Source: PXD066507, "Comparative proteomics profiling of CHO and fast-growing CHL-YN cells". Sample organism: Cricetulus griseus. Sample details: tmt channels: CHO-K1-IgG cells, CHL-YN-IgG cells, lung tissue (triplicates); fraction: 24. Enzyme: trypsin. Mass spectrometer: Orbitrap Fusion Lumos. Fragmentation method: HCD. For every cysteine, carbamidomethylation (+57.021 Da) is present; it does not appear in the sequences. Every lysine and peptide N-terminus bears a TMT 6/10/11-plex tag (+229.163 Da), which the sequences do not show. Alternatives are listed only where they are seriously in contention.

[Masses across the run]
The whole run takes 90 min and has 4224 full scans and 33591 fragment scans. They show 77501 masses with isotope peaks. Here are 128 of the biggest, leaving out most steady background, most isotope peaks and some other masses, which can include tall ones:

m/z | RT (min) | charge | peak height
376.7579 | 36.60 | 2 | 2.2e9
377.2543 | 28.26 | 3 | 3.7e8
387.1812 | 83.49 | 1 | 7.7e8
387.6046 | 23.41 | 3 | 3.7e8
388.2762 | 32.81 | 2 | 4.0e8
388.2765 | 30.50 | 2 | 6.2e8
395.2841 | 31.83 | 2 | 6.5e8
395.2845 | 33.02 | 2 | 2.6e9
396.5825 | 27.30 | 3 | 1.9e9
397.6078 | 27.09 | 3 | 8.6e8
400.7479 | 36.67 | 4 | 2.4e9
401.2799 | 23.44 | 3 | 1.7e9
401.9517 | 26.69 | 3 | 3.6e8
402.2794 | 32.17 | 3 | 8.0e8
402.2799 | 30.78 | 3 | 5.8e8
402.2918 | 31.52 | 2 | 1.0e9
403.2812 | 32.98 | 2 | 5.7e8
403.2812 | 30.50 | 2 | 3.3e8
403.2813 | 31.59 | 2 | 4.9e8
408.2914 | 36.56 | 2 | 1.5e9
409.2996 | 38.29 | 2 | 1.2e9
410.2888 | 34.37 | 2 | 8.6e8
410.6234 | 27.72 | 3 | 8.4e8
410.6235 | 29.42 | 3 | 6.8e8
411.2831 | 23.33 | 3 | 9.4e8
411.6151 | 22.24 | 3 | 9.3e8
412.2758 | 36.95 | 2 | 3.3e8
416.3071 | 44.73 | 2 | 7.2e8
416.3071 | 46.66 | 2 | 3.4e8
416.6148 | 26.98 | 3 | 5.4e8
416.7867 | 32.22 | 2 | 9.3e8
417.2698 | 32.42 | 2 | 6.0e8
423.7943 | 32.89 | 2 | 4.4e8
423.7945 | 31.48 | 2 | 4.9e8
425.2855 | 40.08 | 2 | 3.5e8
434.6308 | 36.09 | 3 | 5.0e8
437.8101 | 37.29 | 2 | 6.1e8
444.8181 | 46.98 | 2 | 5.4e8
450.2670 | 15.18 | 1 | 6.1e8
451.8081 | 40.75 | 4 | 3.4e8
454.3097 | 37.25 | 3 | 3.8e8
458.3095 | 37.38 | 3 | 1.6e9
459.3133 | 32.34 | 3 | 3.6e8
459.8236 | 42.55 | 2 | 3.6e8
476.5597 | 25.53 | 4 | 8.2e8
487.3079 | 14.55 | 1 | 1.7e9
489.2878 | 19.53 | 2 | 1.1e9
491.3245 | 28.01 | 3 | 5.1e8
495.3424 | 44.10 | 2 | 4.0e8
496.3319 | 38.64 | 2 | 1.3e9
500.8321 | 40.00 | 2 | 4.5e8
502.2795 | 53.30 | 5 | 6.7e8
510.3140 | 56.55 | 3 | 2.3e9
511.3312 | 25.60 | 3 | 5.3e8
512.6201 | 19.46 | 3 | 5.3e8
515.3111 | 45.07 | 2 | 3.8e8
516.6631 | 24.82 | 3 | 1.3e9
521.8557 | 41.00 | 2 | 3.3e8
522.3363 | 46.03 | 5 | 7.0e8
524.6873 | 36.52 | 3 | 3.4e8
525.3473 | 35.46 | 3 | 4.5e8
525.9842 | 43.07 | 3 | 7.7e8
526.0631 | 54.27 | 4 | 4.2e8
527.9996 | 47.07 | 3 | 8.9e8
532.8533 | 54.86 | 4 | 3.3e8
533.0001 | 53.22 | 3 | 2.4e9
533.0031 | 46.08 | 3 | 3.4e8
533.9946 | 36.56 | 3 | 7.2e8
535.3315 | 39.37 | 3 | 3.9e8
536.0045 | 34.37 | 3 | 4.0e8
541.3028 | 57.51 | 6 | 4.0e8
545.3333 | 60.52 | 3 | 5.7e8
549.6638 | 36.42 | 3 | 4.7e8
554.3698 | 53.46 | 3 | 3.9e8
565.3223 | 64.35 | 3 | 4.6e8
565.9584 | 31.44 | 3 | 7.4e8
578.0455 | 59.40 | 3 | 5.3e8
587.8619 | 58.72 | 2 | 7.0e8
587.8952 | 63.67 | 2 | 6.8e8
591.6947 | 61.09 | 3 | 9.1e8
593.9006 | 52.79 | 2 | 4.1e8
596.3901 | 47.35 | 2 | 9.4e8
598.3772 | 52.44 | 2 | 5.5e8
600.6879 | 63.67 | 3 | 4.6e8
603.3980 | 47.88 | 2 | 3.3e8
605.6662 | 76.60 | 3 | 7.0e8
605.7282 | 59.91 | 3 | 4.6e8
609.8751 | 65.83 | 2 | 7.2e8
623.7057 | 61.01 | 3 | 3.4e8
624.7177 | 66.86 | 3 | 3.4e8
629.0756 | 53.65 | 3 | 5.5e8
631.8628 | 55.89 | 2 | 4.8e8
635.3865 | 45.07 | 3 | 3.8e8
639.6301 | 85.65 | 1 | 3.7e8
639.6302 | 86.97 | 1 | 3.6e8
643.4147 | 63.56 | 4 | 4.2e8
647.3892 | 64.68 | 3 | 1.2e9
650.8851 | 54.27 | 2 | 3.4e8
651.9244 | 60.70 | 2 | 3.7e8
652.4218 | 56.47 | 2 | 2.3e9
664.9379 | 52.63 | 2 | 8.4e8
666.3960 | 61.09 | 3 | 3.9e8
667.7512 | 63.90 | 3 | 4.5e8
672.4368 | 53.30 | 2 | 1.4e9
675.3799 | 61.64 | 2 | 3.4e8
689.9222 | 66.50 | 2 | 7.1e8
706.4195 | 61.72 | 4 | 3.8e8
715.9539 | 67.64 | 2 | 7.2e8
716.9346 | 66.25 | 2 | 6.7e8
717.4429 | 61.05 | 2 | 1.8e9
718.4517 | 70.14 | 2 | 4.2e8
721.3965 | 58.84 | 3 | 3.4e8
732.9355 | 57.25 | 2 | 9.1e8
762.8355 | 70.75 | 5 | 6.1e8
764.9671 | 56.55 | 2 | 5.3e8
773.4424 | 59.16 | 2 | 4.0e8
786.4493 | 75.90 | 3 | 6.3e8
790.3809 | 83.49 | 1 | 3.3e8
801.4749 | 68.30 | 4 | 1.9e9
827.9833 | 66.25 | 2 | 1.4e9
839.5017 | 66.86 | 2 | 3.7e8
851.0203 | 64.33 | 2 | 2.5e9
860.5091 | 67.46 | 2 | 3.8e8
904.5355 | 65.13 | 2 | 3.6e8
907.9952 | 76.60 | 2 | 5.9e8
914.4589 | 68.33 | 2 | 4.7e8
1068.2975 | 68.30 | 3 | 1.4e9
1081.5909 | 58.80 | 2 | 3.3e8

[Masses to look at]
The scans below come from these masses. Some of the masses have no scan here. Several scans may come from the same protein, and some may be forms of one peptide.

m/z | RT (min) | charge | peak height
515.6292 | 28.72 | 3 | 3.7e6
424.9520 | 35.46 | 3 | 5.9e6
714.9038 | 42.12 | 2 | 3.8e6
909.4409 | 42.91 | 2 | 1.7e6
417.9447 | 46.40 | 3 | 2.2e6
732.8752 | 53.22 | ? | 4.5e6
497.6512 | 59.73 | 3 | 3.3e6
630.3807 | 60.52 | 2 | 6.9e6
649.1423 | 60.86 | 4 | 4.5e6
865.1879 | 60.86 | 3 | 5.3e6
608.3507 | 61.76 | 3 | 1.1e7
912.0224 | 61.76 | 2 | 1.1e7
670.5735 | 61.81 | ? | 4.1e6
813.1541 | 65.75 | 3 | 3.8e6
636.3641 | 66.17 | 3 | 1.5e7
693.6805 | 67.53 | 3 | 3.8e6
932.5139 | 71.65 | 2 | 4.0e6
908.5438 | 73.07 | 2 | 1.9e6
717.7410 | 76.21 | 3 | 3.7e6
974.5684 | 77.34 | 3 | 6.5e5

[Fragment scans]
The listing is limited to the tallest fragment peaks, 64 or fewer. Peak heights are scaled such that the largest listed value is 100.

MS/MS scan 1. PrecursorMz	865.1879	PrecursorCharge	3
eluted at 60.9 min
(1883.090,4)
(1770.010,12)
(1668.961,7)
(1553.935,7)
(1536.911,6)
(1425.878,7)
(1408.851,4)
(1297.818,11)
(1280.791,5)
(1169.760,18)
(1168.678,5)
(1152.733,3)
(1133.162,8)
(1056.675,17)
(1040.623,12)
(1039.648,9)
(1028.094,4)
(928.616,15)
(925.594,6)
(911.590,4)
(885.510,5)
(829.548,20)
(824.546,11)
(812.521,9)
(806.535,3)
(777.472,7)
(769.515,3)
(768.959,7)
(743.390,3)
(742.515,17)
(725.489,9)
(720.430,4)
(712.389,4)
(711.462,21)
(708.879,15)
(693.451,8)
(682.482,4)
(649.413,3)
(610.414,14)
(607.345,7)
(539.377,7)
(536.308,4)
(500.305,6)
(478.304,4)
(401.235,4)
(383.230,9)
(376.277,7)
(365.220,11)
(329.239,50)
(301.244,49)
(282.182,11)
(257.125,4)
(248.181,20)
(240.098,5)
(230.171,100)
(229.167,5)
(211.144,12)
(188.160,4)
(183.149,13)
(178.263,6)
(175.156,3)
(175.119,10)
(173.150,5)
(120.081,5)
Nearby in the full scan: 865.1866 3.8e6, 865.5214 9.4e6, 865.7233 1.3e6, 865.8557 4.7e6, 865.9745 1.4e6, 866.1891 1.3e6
Suggested sequence: VPLATITDQQQLQVSPLKR
Confidence: 0.99
Next best: none close
From: Ribonucleoside-diphosphate reductase subunit M2 (Rrm2, G3I2K8)
Marked peaks: 230.171 (whole tag), 329.239 (b1), 301.244 (a1), 711.462 (b5), 829.548 (y5), 1169.760 (y8), 1056.675 (y7), 742.515 (y4), 928.616 (y6), 610.414 (b4), 183.149 (internal-PL-28), 211.144 (internal-PL), 1040.623 (b8), 1770.010 (y13), 282.182 (internal-PLA), 1297.818 (y9), 824.546 (b6), 175.119 (y1), 383.230 (internal-PLAT), 812.521 (y5-17), 725.489 (y4-17), 1039.648 (y7-17), 1133.162 (y18^2), 693.451 (b5-18), 1553.935 (y11), 539.377 (b3), 1425.878 (y10), 777.472 (y11^2), 768.959 (y11-17^2), 1668.961 (y12), 925.594 (b7), 1536.911 (y11-17), 1280.791 (y9-17), 885.510 (y13^2), 1168.678 (b9), 257.125 (internal-QQ), 911.590 (y6-17), 1408.851 (y10-17), 1883.090 (y14), 1028.094 (y16^2), 649.413 (y9^2), 1152.733 (y8-17), 806.535 (b6-18)

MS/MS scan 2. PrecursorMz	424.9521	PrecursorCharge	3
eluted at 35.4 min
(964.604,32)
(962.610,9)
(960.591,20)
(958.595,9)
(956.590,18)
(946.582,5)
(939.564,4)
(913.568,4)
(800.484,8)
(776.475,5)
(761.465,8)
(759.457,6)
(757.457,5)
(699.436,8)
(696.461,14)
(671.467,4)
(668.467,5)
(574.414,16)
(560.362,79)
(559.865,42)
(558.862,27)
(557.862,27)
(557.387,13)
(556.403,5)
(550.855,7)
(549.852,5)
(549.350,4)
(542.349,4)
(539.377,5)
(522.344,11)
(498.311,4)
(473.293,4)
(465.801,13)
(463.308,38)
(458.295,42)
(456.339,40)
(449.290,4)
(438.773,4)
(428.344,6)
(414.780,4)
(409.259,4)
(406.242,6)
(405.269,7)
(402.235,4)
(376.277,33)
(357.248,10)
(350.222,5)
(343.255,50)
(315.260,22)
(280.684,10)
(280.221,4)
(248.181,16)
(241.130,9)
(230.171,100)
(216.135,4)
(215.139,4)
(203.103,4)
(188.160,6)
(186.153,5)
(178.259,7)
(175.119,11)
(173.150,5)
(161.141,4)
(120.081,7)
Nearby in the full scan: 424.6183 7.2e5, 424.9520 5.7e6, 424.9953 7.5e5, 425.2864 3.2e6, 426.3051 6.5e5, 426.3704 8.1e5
Suggested sequence: IITRPSK
Confidence: 0.99
Next best: none close
From: WD repeat-containing protein 18 (I79_009208, G3HF54)
Marked peaks: 230.171 (whole tag), 560.362 (y3), 343.255 (b1), 456.339 (b2), 463.308 (y2), 376.277 (y1), 315.260 (a1), 696.461 (b4-17), 557.387 (b3), 465.801 (y6^2), 357.248 (b4^2), 280.684 (y3^2), 800.484 (y5-17), 699.436 (y4-17), 428.344 (a2), 539.377 (b3-18), 350.222 (y4-17^2), 542.349 (y3-18), 449.290 (b6^2), 409.259 (y5^2), 913.568 (y6-17), 215.139 (internal-IT)

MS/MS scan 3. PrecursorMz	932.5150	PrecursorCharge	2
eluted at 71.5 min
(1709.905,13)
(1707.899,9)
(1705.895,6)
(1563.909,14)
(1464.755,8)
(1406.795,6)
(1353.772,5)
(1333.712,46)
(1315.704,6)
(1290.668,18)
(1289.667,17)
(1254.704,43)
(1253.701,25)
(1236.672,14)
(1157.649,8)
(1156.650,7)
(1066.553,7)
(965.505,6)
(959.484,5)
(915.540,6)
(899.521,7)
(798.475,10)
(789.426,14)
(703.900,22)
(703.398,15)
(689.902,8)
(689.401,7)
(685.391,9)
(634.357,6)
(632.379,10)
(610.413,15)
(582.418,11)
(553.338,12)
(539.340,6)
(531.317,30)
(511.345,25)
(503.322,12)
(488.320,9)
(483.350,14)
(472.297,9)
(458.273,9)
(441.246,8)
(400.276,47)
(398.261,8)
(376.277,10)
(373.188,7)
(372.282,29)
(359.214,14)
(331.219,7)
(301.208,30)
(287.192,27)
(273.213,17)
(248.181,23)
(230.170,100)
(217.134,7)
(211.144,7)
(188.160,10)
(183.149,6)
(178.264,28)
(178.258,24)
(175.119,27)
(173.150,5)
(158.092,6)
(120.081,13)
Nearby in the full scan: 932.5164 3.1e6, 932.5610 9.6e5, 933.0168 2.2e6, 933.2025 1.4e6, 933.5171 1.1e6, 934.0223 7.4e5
Suggested sequence: GLMPGLTFSNELISR
Confidence: 0.99
Next best: none close
From: Ribonucleoside-diphosphate reductase subunit M2 (Rrm2, G3I2K8)
Marked peaks: 230.170 (whole tag), 400.276 (b2), 1333.712 (y12), 531.317 (b3), 372.282 (a2), 287.192 (b1), 175.119 (y1), 789.426 (y14^2), 120.081 (immonium F), 503.322 (a3), 798.475 (b6), 488.320 (y4), 685.391 (b5), 1464.755 (y13), 1066.553 (y9), 899.521 (b7), 965.505 (y8), 1315.704 (y12-18), 158.092 (y1-17)

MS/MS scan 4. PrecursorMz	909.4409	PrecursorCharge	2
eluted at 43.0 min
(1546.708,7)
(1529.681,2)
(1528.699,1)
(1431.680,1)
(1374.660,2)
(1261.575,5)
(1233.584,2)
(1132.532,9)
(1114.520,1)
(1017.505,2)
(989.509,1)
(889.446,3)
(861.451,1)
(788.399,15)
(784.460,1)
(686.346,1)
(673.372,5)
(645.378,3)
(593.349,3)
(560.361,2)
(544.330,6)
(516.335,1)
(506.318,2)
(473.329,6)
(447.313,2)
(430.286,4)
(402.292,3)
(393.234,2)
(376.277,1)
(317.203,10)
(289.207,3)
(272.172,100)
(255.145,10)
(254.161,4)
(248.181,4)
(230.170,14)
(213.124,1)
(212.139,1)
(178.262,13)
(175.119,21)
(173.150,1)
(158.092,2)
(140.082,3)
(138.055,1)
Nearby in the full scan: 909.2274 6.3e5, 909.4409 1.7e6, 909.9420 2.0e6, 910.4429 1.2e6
Suggested sequence: SLNEDTQDELGDPR
Confidence: 0.99
Next best: none close
From: Alpha-2-macroglobulin receptor-associated protein (Lrpap1, A0A8C2MNG9)
Marked peaks: 272.172 (y2), 175.119 (y1), 788.399 (b5), 230.170 (whole tag), 255.145 (y2-17), 317.203 (b1), 1132.532 (b8), 1546.708 (b12), 544.330 (b3), 1261.575 (b9), 673.372 (b4), 254.161 (y2-18), 430.286 (b2), 645.378 (a4), 889.446 (b6), 402.292 (a2), 289.207 (a1), 1017.505 (b7), 158.092 (y1-17), 1529.681 (b12-17), 1233.584 (a9), 1374.660 (b10), 516.335 (a3), 1528.699 (b12-18), 861.451 (a6), 1431.680 (b11), 1114.520 (b8-18), 686.346 (y6), 989.509 (a7)

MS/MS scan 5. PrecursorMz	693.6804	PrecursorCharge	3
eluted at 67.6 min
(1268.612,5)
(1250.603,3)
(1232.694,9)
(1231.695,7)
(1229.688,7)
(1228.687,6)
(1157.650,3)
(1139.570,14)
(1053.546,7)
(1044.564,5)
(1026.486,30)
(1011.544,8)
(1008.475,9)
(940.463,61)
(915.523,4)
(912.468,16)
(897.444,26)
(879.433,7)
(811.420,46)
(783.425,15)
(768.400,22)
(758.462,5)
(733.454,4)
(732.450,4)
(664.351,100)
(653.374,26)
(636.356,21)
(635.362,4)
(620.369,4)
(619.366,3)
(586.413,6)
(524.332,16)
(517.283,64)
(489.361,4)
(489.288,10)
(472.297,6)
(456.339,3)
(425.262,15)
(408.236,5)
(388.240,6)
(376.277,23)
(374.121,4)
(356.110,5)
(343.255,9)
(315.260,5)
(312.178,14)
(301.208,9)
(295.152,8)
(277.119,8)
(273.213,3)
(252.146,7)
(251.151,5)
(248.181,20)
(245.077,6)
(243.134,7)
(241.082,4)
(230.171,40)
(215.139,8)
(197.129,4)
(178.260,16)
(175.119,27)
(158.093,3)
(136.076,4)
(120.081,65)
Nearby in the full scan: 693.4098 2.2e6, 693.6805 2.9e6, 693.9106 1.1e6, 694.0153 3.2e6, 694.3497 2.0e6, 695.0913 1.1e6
Suggested sequence: ASEFFELEEDEVLHR
Confidence: 0.99
Next best: none close
From: Kinetochore-associated protein 1 isoform X4 (LOC100766053, A0A9J7FYE9)
Marked peaks: 664.351 (b4), 120.081 (immonium F), 517.283 (b3), 940.463 (b6), 811.420 (b5), 230.171 (whole tag), 1026.486 (y8), 175.119 (y1), 653.374 (y5), 897.444 (y7), 768.400 (y6), 636.356 (a4), 912.468 (a6), 524.332 (y4), 783.425 (a5), 425.262 (y3), 1139.570 (y9), 312.178 (y2), 489.288 (a3), 1008.475 (y8-18), 301.208 (b1), 295.152 (y2-17), 215.139 (internal-EL-28), 277.119 (internal-EF), 243.134 (internal-EL), 879.433 (y7-18), 1053.546 (b7), 245.077 (internal-ED), 388.240 (b2), 251.151 (internal-LH), 1268.612 (y10), 408.236 (y3-17), 356.110 (internal-EED-18), 635.362 (y5-18), 374.121 (internal-EED), 1250.603 (y10-18), 273.213 (a1), 158.093 (y1-17)

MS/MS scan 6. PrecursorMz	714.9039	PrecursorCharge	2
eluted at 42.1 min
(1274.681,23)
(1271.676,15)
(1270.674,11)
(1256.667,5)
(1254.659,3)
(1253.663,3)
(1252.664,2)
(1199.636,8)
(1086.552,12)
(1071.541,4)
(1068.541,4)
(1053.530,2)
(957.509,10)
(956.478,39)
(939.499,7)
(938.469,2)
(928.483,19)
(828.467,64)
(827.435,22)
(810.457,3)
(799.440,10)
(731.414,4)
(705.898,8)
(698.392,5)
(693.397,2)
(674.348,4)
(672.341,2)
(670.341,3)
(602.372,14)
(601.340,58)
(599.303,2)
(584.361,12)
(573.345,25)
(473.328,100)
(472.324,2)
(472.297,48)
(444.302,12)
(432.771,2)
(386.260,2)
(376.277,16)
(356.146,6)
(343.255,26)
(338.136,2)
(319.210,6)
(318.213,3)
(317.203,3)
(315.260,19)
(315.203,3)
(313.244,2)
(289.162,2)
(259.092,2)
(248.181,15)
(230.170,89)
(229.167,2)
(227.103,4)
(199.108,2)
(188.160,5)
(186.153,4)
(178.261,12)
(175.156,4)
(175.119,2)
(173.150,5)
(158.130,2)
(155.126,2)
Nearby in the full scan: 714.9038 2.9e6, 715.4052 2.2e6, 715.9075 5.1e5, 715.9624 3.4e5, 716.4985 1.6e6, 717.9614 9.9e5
Suggested sequence: LEEPEEPK
Confidence: 0.99
Next best: none close
From: Eukaryotic translation initiation factor 3 subunit J (Eif3j, A0A8C2LMG5)
Marked peaks: 473.328 (y2), 230.170 (whole tag), 828.467 (y5), 601.340 (b3), 472.297 (b2), 956.478 (b6), 343.255 (b1), 573.345 (a3), 827.435 (b5), 315.260 (a1), 928.483 (a6), 376.277 (y1), 602.372 (y3), 444.302 (a2), 584.361 (y3-18), 1086.552 (y7), 957.509 (y6), 799.440 (a5), 705.898 (precursor-18^2), 939.499 (y6-18), 356.146 (internal-EEP), 698.392 (b4), 227.103 (internal-EP), 731.414 (y4), 1068.541 (y7-18), 810.457 (y5-18), 338.136 (internal-EEP-18), 1053.530 (b7), 259.092 (internal-EE), 199.108 (internal-EP-28), 938.469 (b6-18)

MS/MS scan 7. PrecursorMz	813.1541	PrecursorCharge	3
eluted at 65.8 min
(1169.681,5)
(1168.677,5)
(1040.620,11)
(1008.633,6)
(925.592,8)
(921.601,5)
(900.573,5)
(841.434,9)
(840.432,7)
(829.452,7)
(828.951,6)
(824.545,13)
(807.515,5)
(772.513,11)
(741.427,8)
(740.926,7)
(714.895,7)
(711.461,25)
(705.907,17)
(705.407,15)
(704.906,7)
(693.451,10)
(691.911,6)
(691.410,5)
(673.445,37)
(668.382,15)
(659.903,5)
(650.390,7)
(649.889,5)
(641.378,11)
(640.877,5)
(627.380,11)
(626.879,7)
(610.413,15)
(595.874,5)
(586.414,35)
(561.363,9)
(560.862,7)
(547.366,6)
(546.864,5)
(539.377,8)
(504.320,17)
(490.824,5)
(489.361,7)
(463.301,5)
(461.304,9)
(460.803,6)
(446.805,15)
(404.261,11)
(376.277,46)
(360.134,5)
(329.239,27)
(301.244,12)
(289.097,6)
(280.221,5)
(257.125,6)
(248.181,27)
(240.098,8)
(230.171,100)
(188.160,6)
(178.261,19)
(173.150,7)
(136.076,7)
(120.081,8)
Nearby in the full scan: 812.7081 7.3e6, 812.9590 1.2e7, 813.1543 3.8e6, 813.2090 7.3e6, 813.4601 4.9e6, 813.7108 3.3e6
Relative to scan 1, the neutral mass is about 156.10 Da lighter. Recurring here: that scan's b1, b3, b4, b5, b6, b7, b8 and b9. Shifted by that mass: that scan's y4 to 586.414 (y3 here), y5 to 673.445 (y4 here), y6 to 772.513 (y5 here), y7 to 900.573 (y6 here).
Suggested sequence: VPLATITDQQQLQVSPLK
Confidence: 0.99
Next best: none close
From: Ribonucleoside-diphosphate reductase subunit M2 (Rrm2, G3I2K8)
Marked peaks: 230.171 (whole tag), 376.277 (y1), 673.445 (y4), 586.414 (y3), 329.239 (b1), 711.461 (b5), 610.413 (b4), 824.545 (b6), 301.244 (a1), 772.513 (y5), 1040.620 (b8), 693.451 (b5-18), 925.592 (b7), 539.377 (b3), 489.361 (y2), 626.879 (y9-17^2), 900.573 (y6), 1169.681 (b9 iso1), 1168.677 (b9)

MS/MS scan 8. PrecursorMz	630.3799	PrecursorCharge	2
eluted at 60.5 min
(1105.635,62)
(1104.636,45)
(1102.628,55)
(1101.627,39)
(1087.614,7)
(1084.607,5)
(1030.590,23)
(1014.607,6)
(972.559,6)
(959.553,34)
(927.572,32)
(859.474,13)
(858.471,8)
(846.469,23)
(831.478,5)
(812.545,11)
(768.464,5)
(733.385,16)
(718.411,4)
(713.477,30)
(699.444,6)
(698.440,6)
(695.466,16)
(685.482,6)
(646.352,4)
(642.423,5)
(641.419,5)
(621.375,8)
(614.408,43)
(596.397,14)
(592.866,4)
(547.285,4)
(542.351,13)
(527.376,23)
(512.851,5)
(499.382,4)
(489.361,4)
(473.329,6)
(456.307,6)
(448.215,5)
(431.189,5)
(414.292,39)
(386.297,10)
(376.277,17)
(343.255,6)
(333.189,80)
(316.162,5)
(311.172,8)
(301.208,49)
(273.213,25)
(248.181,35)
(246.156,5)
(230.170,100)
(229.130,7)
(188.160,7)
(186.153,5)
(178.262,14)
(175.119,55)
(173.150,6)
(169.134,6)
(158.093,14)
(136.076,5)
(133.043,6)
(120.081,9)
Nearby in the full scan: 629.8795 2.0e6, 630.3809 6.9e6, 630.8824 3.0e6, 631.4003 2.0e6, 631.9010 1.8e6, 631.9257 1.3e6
Suggested sequence: ALLSVVDSAR
Confidence: 0.99
Next best: none close
From: 5'-3' exonuclease PLD3 (Pld3, G3HNQ5)
Marked peaks: 230.170 (whole tag), 333.189 (y3), 175.119 (y1), 301.208 (b1), 614.408 (b4), 414.292 (b2), 959.553 (y9), 927.572 (b7), 713.477 (b5), 273.213 (a1), 846.469 (y8), 527.376 (b3), 695.466 (b5-18), 733.385 (y7), 596.397 (b4-18), 158.093 (y1-17), 812.545 (b6), 386.297 (a2), 621.375 (precursor-18^2), 229.130 (y2-17), 685.482 (a5), 1014.607 (b8), 316.162 (y3-17), 246.156 (y2), 431.189 (y4-17), 448.215 (y4), 646.352 (y6), 499.382 (a3), 547.285 (y5)

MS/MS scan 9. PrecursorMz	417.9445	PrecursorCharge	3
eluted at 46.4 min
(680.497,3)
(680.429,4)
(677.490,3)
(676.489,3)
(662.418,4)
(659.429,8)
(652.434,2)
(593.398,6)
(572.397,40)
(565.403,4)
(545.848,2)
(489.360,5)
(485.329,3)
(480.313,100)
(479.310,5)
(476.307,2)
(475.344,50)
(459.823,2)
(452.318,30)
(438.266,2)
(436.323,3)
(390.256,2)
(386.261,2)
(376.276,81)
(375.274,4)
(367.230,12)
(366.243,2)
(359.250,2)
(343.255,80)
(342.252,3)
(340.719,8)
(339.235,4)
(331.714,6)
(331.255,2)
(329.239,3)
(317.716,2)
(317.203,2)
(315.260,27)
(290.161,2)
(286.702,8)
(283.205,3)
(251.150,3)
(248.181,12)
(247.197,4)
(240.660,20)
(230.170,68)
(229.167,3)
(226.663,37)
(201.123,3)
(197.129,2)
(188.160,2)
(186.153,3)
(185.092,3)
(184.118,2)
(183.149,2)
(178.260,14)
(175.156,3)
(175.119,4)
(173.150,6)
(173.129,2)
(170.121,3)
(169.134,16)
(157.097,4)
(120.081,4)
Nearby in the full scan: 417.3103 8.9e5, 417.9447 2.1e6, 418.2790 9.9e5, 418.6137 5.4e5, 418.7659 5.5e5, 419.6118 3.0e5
Suggested sequence: LHLSPVK
Confidence: 0.99
Next best: none close
From: Alpha-2-macroglobulin receptor-associated protein (Lrpap1, A0A8C2MNG9)
Marked peaks: 480.313 (b2), 376.276 (y1), 343.255 (b1), 230.170 (whole tag), 475.344 (y2), 572.397 (y3), 452.318 (a2), 315.260 (a1), 240.660 (b2^2), 169.134 (internal-PV-28), 340.719 (b4^2), 659.429 (y4), 286.702 (y3^2), 331.714 (b4-18^2), 593.398 (b3), 662.418 (b4-18), 157.097 (internal-SP-28), 680.429 (b4), 565.403 (a3), 201.123 (internal-LS), 185.092 (internal-SP), 251.150 (internal-HL), 197.129 (internal-PV), 359.250 (y1-17), 652.434 (a4), 173.129 (internal-LS-28)

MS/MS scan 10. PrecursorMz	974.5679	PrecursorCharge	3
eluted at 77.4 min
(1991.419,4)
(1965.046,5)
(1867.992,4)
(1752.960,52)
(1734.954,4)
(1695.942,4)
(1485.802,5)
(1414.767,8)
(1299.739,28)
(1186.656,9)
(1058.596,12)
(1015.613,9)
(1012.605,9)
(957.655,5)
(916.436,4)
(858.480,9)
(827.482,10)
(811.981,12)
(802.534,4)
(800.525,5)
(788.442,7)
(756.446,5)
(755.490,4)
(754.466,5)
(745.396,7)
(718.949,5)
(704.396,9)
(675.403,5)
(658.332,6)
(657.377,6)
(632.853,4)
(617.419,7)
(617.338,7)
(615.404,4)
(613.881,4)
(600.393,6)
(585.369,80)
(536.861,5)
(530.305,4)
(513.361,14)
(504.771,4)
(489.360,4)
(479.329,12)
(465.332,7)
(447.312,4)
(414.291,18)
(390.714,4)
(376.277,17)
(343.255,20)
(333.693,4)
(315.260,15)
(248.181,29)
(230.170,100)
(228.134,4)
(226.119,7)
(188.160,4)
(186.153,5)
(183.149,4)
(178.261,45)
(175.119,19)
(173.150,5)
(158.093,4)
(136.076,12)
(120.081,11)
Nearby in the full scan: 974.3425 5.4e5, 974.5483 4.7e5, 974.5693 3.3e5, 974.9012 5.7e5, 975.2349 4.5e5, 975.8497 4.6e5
Suggested sequence: IAVSKPN(deam)GPLADLQSLLQSGAQVR
Confidence: 0.99
Next best: none close
From: 5'-3' exonuclease PLD3 (Pld3, G3HNQ5)
Marked peaks: 230.170 (whole tag), 585.369 (b7^2), 1752.960 (y17), 1299.739 (y12), 343.255 (b1), 175.119 (y1), 414.291 (b2), 315.260 (a1), 513.361 (b3), 1058.596 (y10), 811.981 (b12^2), 479.329 (b5^2), 858.480 (y8), 1186.656 (y11), 1414.767 (y13), 745.396 (y7), 617.338 (y6), 657.377 (internal-SKPN(deam)), 600.393 (b4), 1485.802 (y14), 754.466 (b11^2), 1965.046 (y19), 718.949 (b10^2), 957.655 (b5), 1695.942 (y16), 1867.992 (y18), 1734.954 (y17-18), 615.404 (internal-AVSK), 228.134 (internal-QV), 158.093 (y1-17), 613.881 (b8^2), 530.305 (y5)

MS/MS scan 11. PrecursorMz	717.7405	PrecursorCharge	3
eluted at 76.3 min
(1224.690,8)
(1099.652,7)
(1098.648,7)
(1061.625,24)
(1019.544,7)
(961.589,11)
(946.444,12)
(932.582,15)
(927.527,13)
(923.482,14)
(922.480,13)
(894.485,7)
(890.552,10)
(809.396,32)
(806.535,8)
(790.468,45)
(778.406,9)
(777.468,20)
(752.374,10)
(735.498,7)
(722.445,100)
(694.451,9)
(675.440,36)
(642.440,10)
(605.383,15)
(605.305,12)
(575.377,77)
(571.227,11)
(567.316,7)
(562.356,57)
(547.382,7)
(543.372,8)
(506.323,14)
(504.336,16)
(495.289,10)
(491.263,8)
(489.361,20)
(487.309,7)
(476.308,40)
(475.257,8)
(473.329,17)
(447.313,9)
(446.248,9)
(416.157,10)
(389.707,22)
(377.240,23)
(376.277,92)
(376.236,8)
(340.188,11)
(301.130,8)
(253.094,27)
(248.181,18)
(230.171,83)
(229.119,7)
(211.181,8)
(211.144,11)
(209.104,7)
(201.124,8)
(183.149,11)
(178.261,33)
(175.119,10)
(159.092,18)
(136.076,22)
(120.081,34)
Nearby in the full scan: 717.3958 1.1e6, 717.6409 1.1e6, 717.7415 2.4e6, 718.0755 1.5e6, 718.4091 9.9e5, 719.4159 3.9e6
Suggested sequence: FVVFPIEYHDIWK
Confidence: 0.99
Next best: none close
From: Ribonucleoside-diphosphate reductase subunit M2 (Rrm2, G3I2K8)
Marked peaks: 722.445 (b4), 376.277 (y1), 230.171 (whole tag), 575.377 (b3), 562.356 (y2), 790.468 (y4), 476.308 (b2), 675.440 (y3), 120.081 (immonium F), 253.094 (internal-HD), 1061.625 (b7), 377.240 (b1), 136.076 (immonium Y), 159.092 (immonium W), 932.582 (b6), 927.527 (y5), 211.144 (internal-PI), 340.188 (internal-PIE), 183.149 (internal-PI-28), 416.157 (internal-YHD), 694.451 (a4), 301.130 (internal-YH), 201.124 (internal-DI-28), 1224.690 (b8), 547.382 (a3), 229.119 (internal-DI)

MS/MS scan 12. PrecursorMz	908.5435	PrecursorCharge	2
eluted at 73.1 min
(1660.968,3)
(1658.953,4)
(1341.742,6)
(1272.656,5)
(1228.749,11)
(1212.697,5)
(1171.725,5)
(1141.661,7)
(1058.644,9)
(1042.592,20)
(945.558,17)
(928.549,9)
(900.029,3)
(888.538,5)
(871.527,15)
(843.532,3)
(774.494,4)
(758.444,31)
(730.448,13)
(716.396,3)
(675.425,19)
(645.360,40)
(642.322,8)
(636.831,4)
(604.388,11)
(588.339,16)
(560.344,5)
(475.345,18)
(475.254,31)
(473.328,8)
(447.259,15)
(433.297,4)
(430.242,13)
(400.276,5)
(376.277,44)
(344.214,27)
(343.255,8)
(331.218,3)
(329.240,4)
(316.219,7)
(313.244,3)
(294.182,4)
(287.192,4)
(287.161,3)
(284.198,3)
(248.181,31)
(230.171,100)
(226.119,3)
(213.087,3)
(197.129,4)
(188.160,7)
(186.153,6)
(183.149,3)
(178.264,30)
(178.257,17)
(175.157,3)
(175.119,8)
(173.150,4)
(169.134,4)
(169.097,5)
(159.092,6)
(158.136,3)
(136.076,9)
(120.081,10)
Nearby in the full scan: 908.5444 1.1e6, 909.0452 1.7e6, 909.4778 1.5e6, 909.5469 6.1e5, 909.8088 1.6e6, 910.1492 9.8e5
Suggested sequence: NMLGLLGNVAEVK
Confidence: 0.99
Next best: none close
From: Protein zer-1 homolog (A0A8C2LWC6)
Marked peaks: 230.171 (whole tag), 376.277 (y1), 645.360 (b4), 475.254 (b2), 758.444 (b5), 344.214 (b1), 1042.592 (b8), 675.425 (y4), 475.345 (y2), 945.558 (y7), 588.339 (b3), 871.527 (b6), 447.259 (a2), 730.448 (a5), 1228.749 (y10), 604.388 (y3), 928.549 (b7), 1058.644 (y8), 1141.661 (b9), 316.219 (a1), 1341.742 (b11), 888.538 (y6), 1212.697 (b10), 560.344 (a3), 1171.725 (y9), 774.494 (y5), 843.532 (a6), 900.029 (precursor-17^2), 284.198 (internal-LGL)

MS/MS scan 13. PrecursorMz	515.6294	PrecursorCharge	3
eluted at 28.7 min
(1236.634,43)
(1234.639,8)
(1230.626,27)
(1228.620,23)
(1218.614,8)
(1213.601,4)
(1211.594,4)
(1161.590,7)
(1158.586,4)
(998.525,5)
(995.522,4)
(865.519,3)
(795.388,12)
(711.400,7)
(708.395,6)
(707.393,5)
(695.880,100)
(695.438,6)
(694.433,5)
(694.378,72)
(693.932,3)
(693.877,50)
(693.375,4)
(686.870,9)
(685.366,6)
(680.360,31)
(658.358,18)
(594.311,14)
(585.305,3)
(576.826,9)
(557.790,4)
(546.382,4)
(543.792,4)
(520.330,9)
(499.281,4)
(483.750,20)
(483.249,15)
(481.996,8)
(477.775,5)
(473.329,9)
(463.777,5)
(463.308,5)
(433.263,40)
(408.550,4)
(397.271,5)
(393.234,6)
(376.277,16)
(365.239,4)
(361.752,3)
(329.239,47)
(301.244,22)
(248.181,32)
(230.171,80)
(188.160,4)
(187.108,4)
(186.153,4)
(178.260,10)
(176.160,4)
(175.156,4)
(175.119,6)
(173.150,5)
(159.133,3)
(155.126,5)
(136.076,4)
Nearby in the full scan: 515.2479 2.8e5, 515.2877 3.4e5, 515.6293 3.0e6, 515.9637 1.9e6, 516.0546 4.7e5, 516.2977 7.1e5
Suggested sequence: YKDCGSK
Confidence: 0.99
Next best: none close
From: NPC intracellular cholesterol transporter 2 (Npc2, G3I936)
Marked peaks: 230.171 (whole tag), 433.263 (b3^2), 680.360 (y4), 376.277 (y1), 795.388 (y5), 576.826 (y6^2), 520.330 (y3), 393.234 (b1), 463.308 (y2), 365.239 (a1), 136.076 (immonium Y), 865.519 (b3), 585.305 (b6^2)

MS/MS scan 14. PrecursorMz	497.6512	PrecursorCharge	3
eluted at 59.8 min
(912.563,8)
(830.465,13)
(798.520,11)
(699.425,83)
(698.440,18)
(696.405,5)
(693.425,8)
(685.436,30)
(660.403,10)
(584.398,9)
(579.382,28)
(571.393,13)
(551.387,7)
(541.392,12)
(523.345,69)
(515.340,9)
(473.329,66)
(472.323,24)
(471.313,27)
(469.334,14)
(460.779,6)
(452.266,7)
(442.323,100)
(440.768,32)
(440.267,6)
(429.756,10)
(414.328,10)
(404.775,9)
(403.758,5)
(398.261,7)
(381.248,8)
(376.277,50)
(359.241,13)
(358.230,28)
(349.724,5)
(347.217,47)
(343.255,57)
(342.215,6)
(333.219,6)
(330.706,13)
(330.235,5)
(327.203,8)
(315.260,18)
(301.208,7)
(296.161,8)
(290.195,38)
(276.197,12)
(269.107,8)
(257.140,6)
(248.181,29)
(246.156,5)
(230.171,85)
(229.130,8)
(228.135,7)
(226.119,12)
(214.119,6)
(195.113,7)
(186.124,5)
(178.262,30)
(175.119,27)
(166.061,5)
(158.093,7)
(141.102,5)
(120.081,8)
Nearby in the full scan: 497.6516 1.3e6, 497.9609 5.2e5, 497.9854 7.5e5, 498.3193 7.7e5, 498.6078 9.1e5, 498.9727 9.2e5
Suggested sequence: LVHNLNVILAR
Confidence: 0.99
Next best: none close
From: Alpha-2-macroglobulin receptor-associated protein (Lrpap1, A0A8C2MNG9)
Marked peaks: 442.323 (b2), 230.171 (whole tag), 343.255 (b1), 347.217 (b4^2), 290.195 (b3^2), 685.436 (y6), 579.382 (b3), 175.119 (y1), 472.323 (y4), 315.260 (a1), 571.393 (y5), 359.241 (y3), 798.520 (y7), 414.328 (a2), 229.130 (y2-17), 327.203 (internal-LNV), 693.425 (b4), 912.563 (y8), 551.387 (a3), 158.093 (y1-17), 452.266 (b6-17^2), 460.779 (b6^2), 342.215 (y3-17), 403.758 (b5^2), 246.156 (y2)
Probably co-isolated: QLLDMHFK, 3+, precursor 497.29. Ions: 376.277 (y1), 471.313 (b2), 523.345 (y2), 584.398 (b3), 660.403 (y3), 699.425 (b4), 830.465 (b5)

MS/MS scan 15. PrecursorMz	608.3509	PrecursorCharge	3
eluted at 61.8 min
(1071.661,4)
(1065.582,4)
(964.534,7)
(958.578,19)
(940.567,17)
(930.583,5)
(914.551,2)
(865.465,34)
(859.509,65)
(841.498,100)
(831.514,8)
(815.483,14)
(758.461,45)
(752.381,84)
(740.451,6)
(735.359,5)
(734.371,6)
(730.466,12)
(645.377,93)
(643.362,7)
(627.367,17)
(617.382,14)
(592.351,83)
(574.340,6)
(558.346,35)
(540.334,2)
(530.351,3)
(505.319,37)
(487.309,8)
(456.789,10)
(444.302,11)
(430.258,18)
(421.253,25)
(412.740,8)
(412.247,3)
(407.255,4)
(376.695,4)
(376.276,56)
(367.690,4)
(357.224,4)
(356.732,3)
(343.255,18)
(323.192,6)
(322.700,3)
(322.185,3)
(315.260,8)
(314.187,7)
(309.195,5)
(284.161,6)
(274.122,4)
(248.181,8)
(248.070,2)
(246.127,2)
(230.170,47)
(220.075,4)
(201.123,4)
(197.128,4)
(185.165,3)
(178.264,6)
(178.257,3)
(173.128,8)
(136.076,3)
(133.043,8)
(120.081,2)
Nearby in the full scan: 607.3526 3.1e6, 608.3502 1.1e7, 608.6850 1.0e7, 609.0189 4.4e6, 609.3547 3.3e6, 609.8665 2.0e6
Suggested sequence: ITNSLTVLCSEK
Confidence: 0.99
Next best: none close
From: Eukaryotic translation initiation factor 3 subunit J (Eif3j, A0A8C2LMG5)
Marked peaks: 841.498 (b6-18), 645.377 (b4), 752.381 (y4), 592.351 (y3), 859.509 (b6), 376.276 (y1), 230.170 (whole tag), 758.461 (b5), 505.319 (y2), 558.346 (b3), 865.465 (y5), 958.578 (b7), 343.255 (b1), 940.567 (b7-18), 627.367 (b4-18), 617.382 (a4), 730.466 (a5), 444.302 (b2), 133.043 (immonium C(cam)), 173.128 (internal-SL-28), 831.514 (a6), 487.309 (y2-18), 315.260 (a1), 964.534 (y6), 740.451 (b5-18), 734.371 (y4-18), 574.340 (y3-18), 930.583 (a7), 735.359 (y4-17), 1071.661 (b8), 1065.582 (y7), 201.123 (internal-SL), 274.122 (internal-LC), 220.075 (internal-CS-28), 376.695 (y4^2), 367.690 (y4-18^2), 530.351 (a3), 246.127 (internal-LC-28), 248.070 (internal-CS), 540.334 (b3-18)

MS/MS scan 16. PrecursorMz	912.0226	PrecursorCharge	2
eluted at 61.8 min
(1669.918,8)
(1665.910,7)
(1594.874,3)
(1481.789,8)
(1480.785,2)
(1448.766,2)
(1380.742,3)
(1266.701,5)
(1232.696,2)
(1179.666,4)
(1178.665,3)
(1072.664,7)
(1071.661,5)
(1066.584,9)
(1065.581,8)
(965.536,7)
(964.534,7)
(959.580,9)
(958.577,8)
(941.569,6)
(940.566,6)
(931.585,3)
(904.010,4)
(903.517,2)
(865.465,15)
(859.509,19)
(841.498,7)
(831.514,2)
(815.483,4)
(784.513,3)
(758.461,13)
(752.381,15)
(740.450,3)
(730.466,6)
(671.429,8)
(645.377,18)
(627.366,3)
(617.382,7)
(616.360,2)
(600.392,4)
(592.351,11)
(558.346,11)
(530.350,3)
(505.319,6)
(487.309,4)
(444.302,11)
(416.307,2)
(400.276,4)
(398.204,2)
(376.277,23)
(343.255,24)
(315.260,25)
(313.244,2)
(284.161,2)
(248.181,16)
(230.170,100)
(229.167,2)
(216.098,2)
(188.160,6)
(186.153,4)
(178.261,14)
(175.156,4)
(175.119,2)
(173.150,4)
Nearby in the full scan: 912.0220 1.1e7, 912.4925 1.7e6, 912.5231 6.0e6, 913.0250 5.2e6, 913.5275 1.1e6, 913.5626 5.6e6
The same neutral mass as scan 15, in a different charge state and at about the same time. Recurring here: scan 15's b8, y1, y2, y3, y4, y5, y6 and y7.
Suggested sequence: ITNSLTVLCSEK
Confidence: 0.99
Next best: none close
From: Eukaryotic translation initiation factor 3 subunit J (Eif3j, A0A8C2LMG5)
Marked peaks: 230.170 (whole tag), 315.260 (a1), 343.255 (b1), 376.277 (y1), 859.509 (b6), 645.377 (b4), 865.465 (y5), 752.381 (y4), 758.461 (b5), 592.351 (y3), 444.302 (b2), 558.346 (b3), 959.580 (b7 iso1), 1066.584 (y7 iso1), 958.577 (b7), 1065.581 (y7), 965.536 (y6 iso1), 617.382 (a4), 841.498 (b6-18), 964.534 (y6), 941.569 (b7-18 iso1), 505.319 (y2), 730.466 (a5), 940.566 (b7-18), 1071.661 (b8), 1179.666 (y8 iso1), 487.309 (y2-18), 530.350 (a3), 1178.665 (y8), 740.450 (b5-18), 627.366 (b4-18), 416.307 (a2), 831.514 (a6), 216.098 (internal-TN), 1480.785 (y11)

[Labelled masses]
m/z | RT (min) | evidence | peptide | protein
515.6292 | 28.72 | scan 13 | YKDCGSK | Npc2
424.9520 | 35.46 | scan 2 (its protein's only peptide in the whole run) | IITRPSK | WD repeat-containing protein 18 (G3HF54) (rests on one peptide)
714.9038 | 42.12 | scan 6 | LEEPEEPK | Eif3j
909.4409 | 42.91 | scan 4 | SLNEDTQDELGDPR | Lrpap1
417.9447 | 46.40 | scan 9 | LHLSPVK | Lrpap1
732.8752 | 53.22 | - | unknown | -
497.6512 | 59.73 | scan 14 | LVHNLNVILAR | Lrpap1
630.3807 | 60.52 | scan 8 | ALLSVVDSAR | Pld3
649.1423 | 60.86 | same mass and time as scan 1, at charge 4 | VPLATITDQQQLQVSPLKR | Rrm2
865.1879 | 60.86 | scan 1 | VPLATITDQQQLQVSPLKR | Rrm2
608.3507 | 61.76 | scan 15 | ITNSLTVLCSEK | Eif3j
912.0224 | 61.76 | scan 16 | ITNSLTVLCSEK | Eif3j
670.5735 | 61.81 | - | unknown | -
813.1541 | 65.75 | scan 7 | VPLATITDQQQLQVSPLK | Rrm2
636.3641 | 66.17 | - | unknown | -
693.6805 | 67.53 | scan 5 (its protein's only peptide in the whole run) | ASEFFELEEDEVLHR | Kinetochore-associated protein 1 isoform X4 (A0A9J7FYE9) (rests on one peptide)
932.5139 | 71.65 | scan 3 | GLMPGLTFSNELISR | Rrm2
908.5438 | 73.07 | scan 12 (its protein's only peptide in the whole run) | NMLGLLGNVAEVK | Protein zer-1 homolog (A0A8C2LWC6) (rests on one peptide)
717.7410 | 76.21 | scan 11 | FVVFPIEYHDIWK | Rrm2
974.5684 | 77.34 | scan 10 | IAVSKPN(deam)GPLADLQSLLQSGAQVR | Pld3

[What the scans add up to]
- Scans 1, 3, 7 and 11: 4 peptides of Ribonucleoside-diphosphate reductase subunit M2 (Rrm2, G3I2K8). These scans cover residues 6-24, 81-93 and 251-265 of its 390 residues.
- Scans 4, 9 and 14: 3 peptides of Alpha-2-macroglobulin receptor-associated protein (Lrpap1, A0A8C2MNG9). These scans cover residues 72-78, 114-124 and 140-153 of its 360 residues.
- Scans 6, 15 and 16: 2 peptides of Eukaryotic translation initiation factor 3 subunit J (Eif3j, A0A8C2LMG5). These scans cover residues 102-109 and 202-213 of its 261 residues.
- Scans 8 and 10: 2 peptides of 5'-3' exonuclease PLD3 (Pld3, G3HNQ5). These scans cover residues 163-186 and 308-317 of its 488 residues.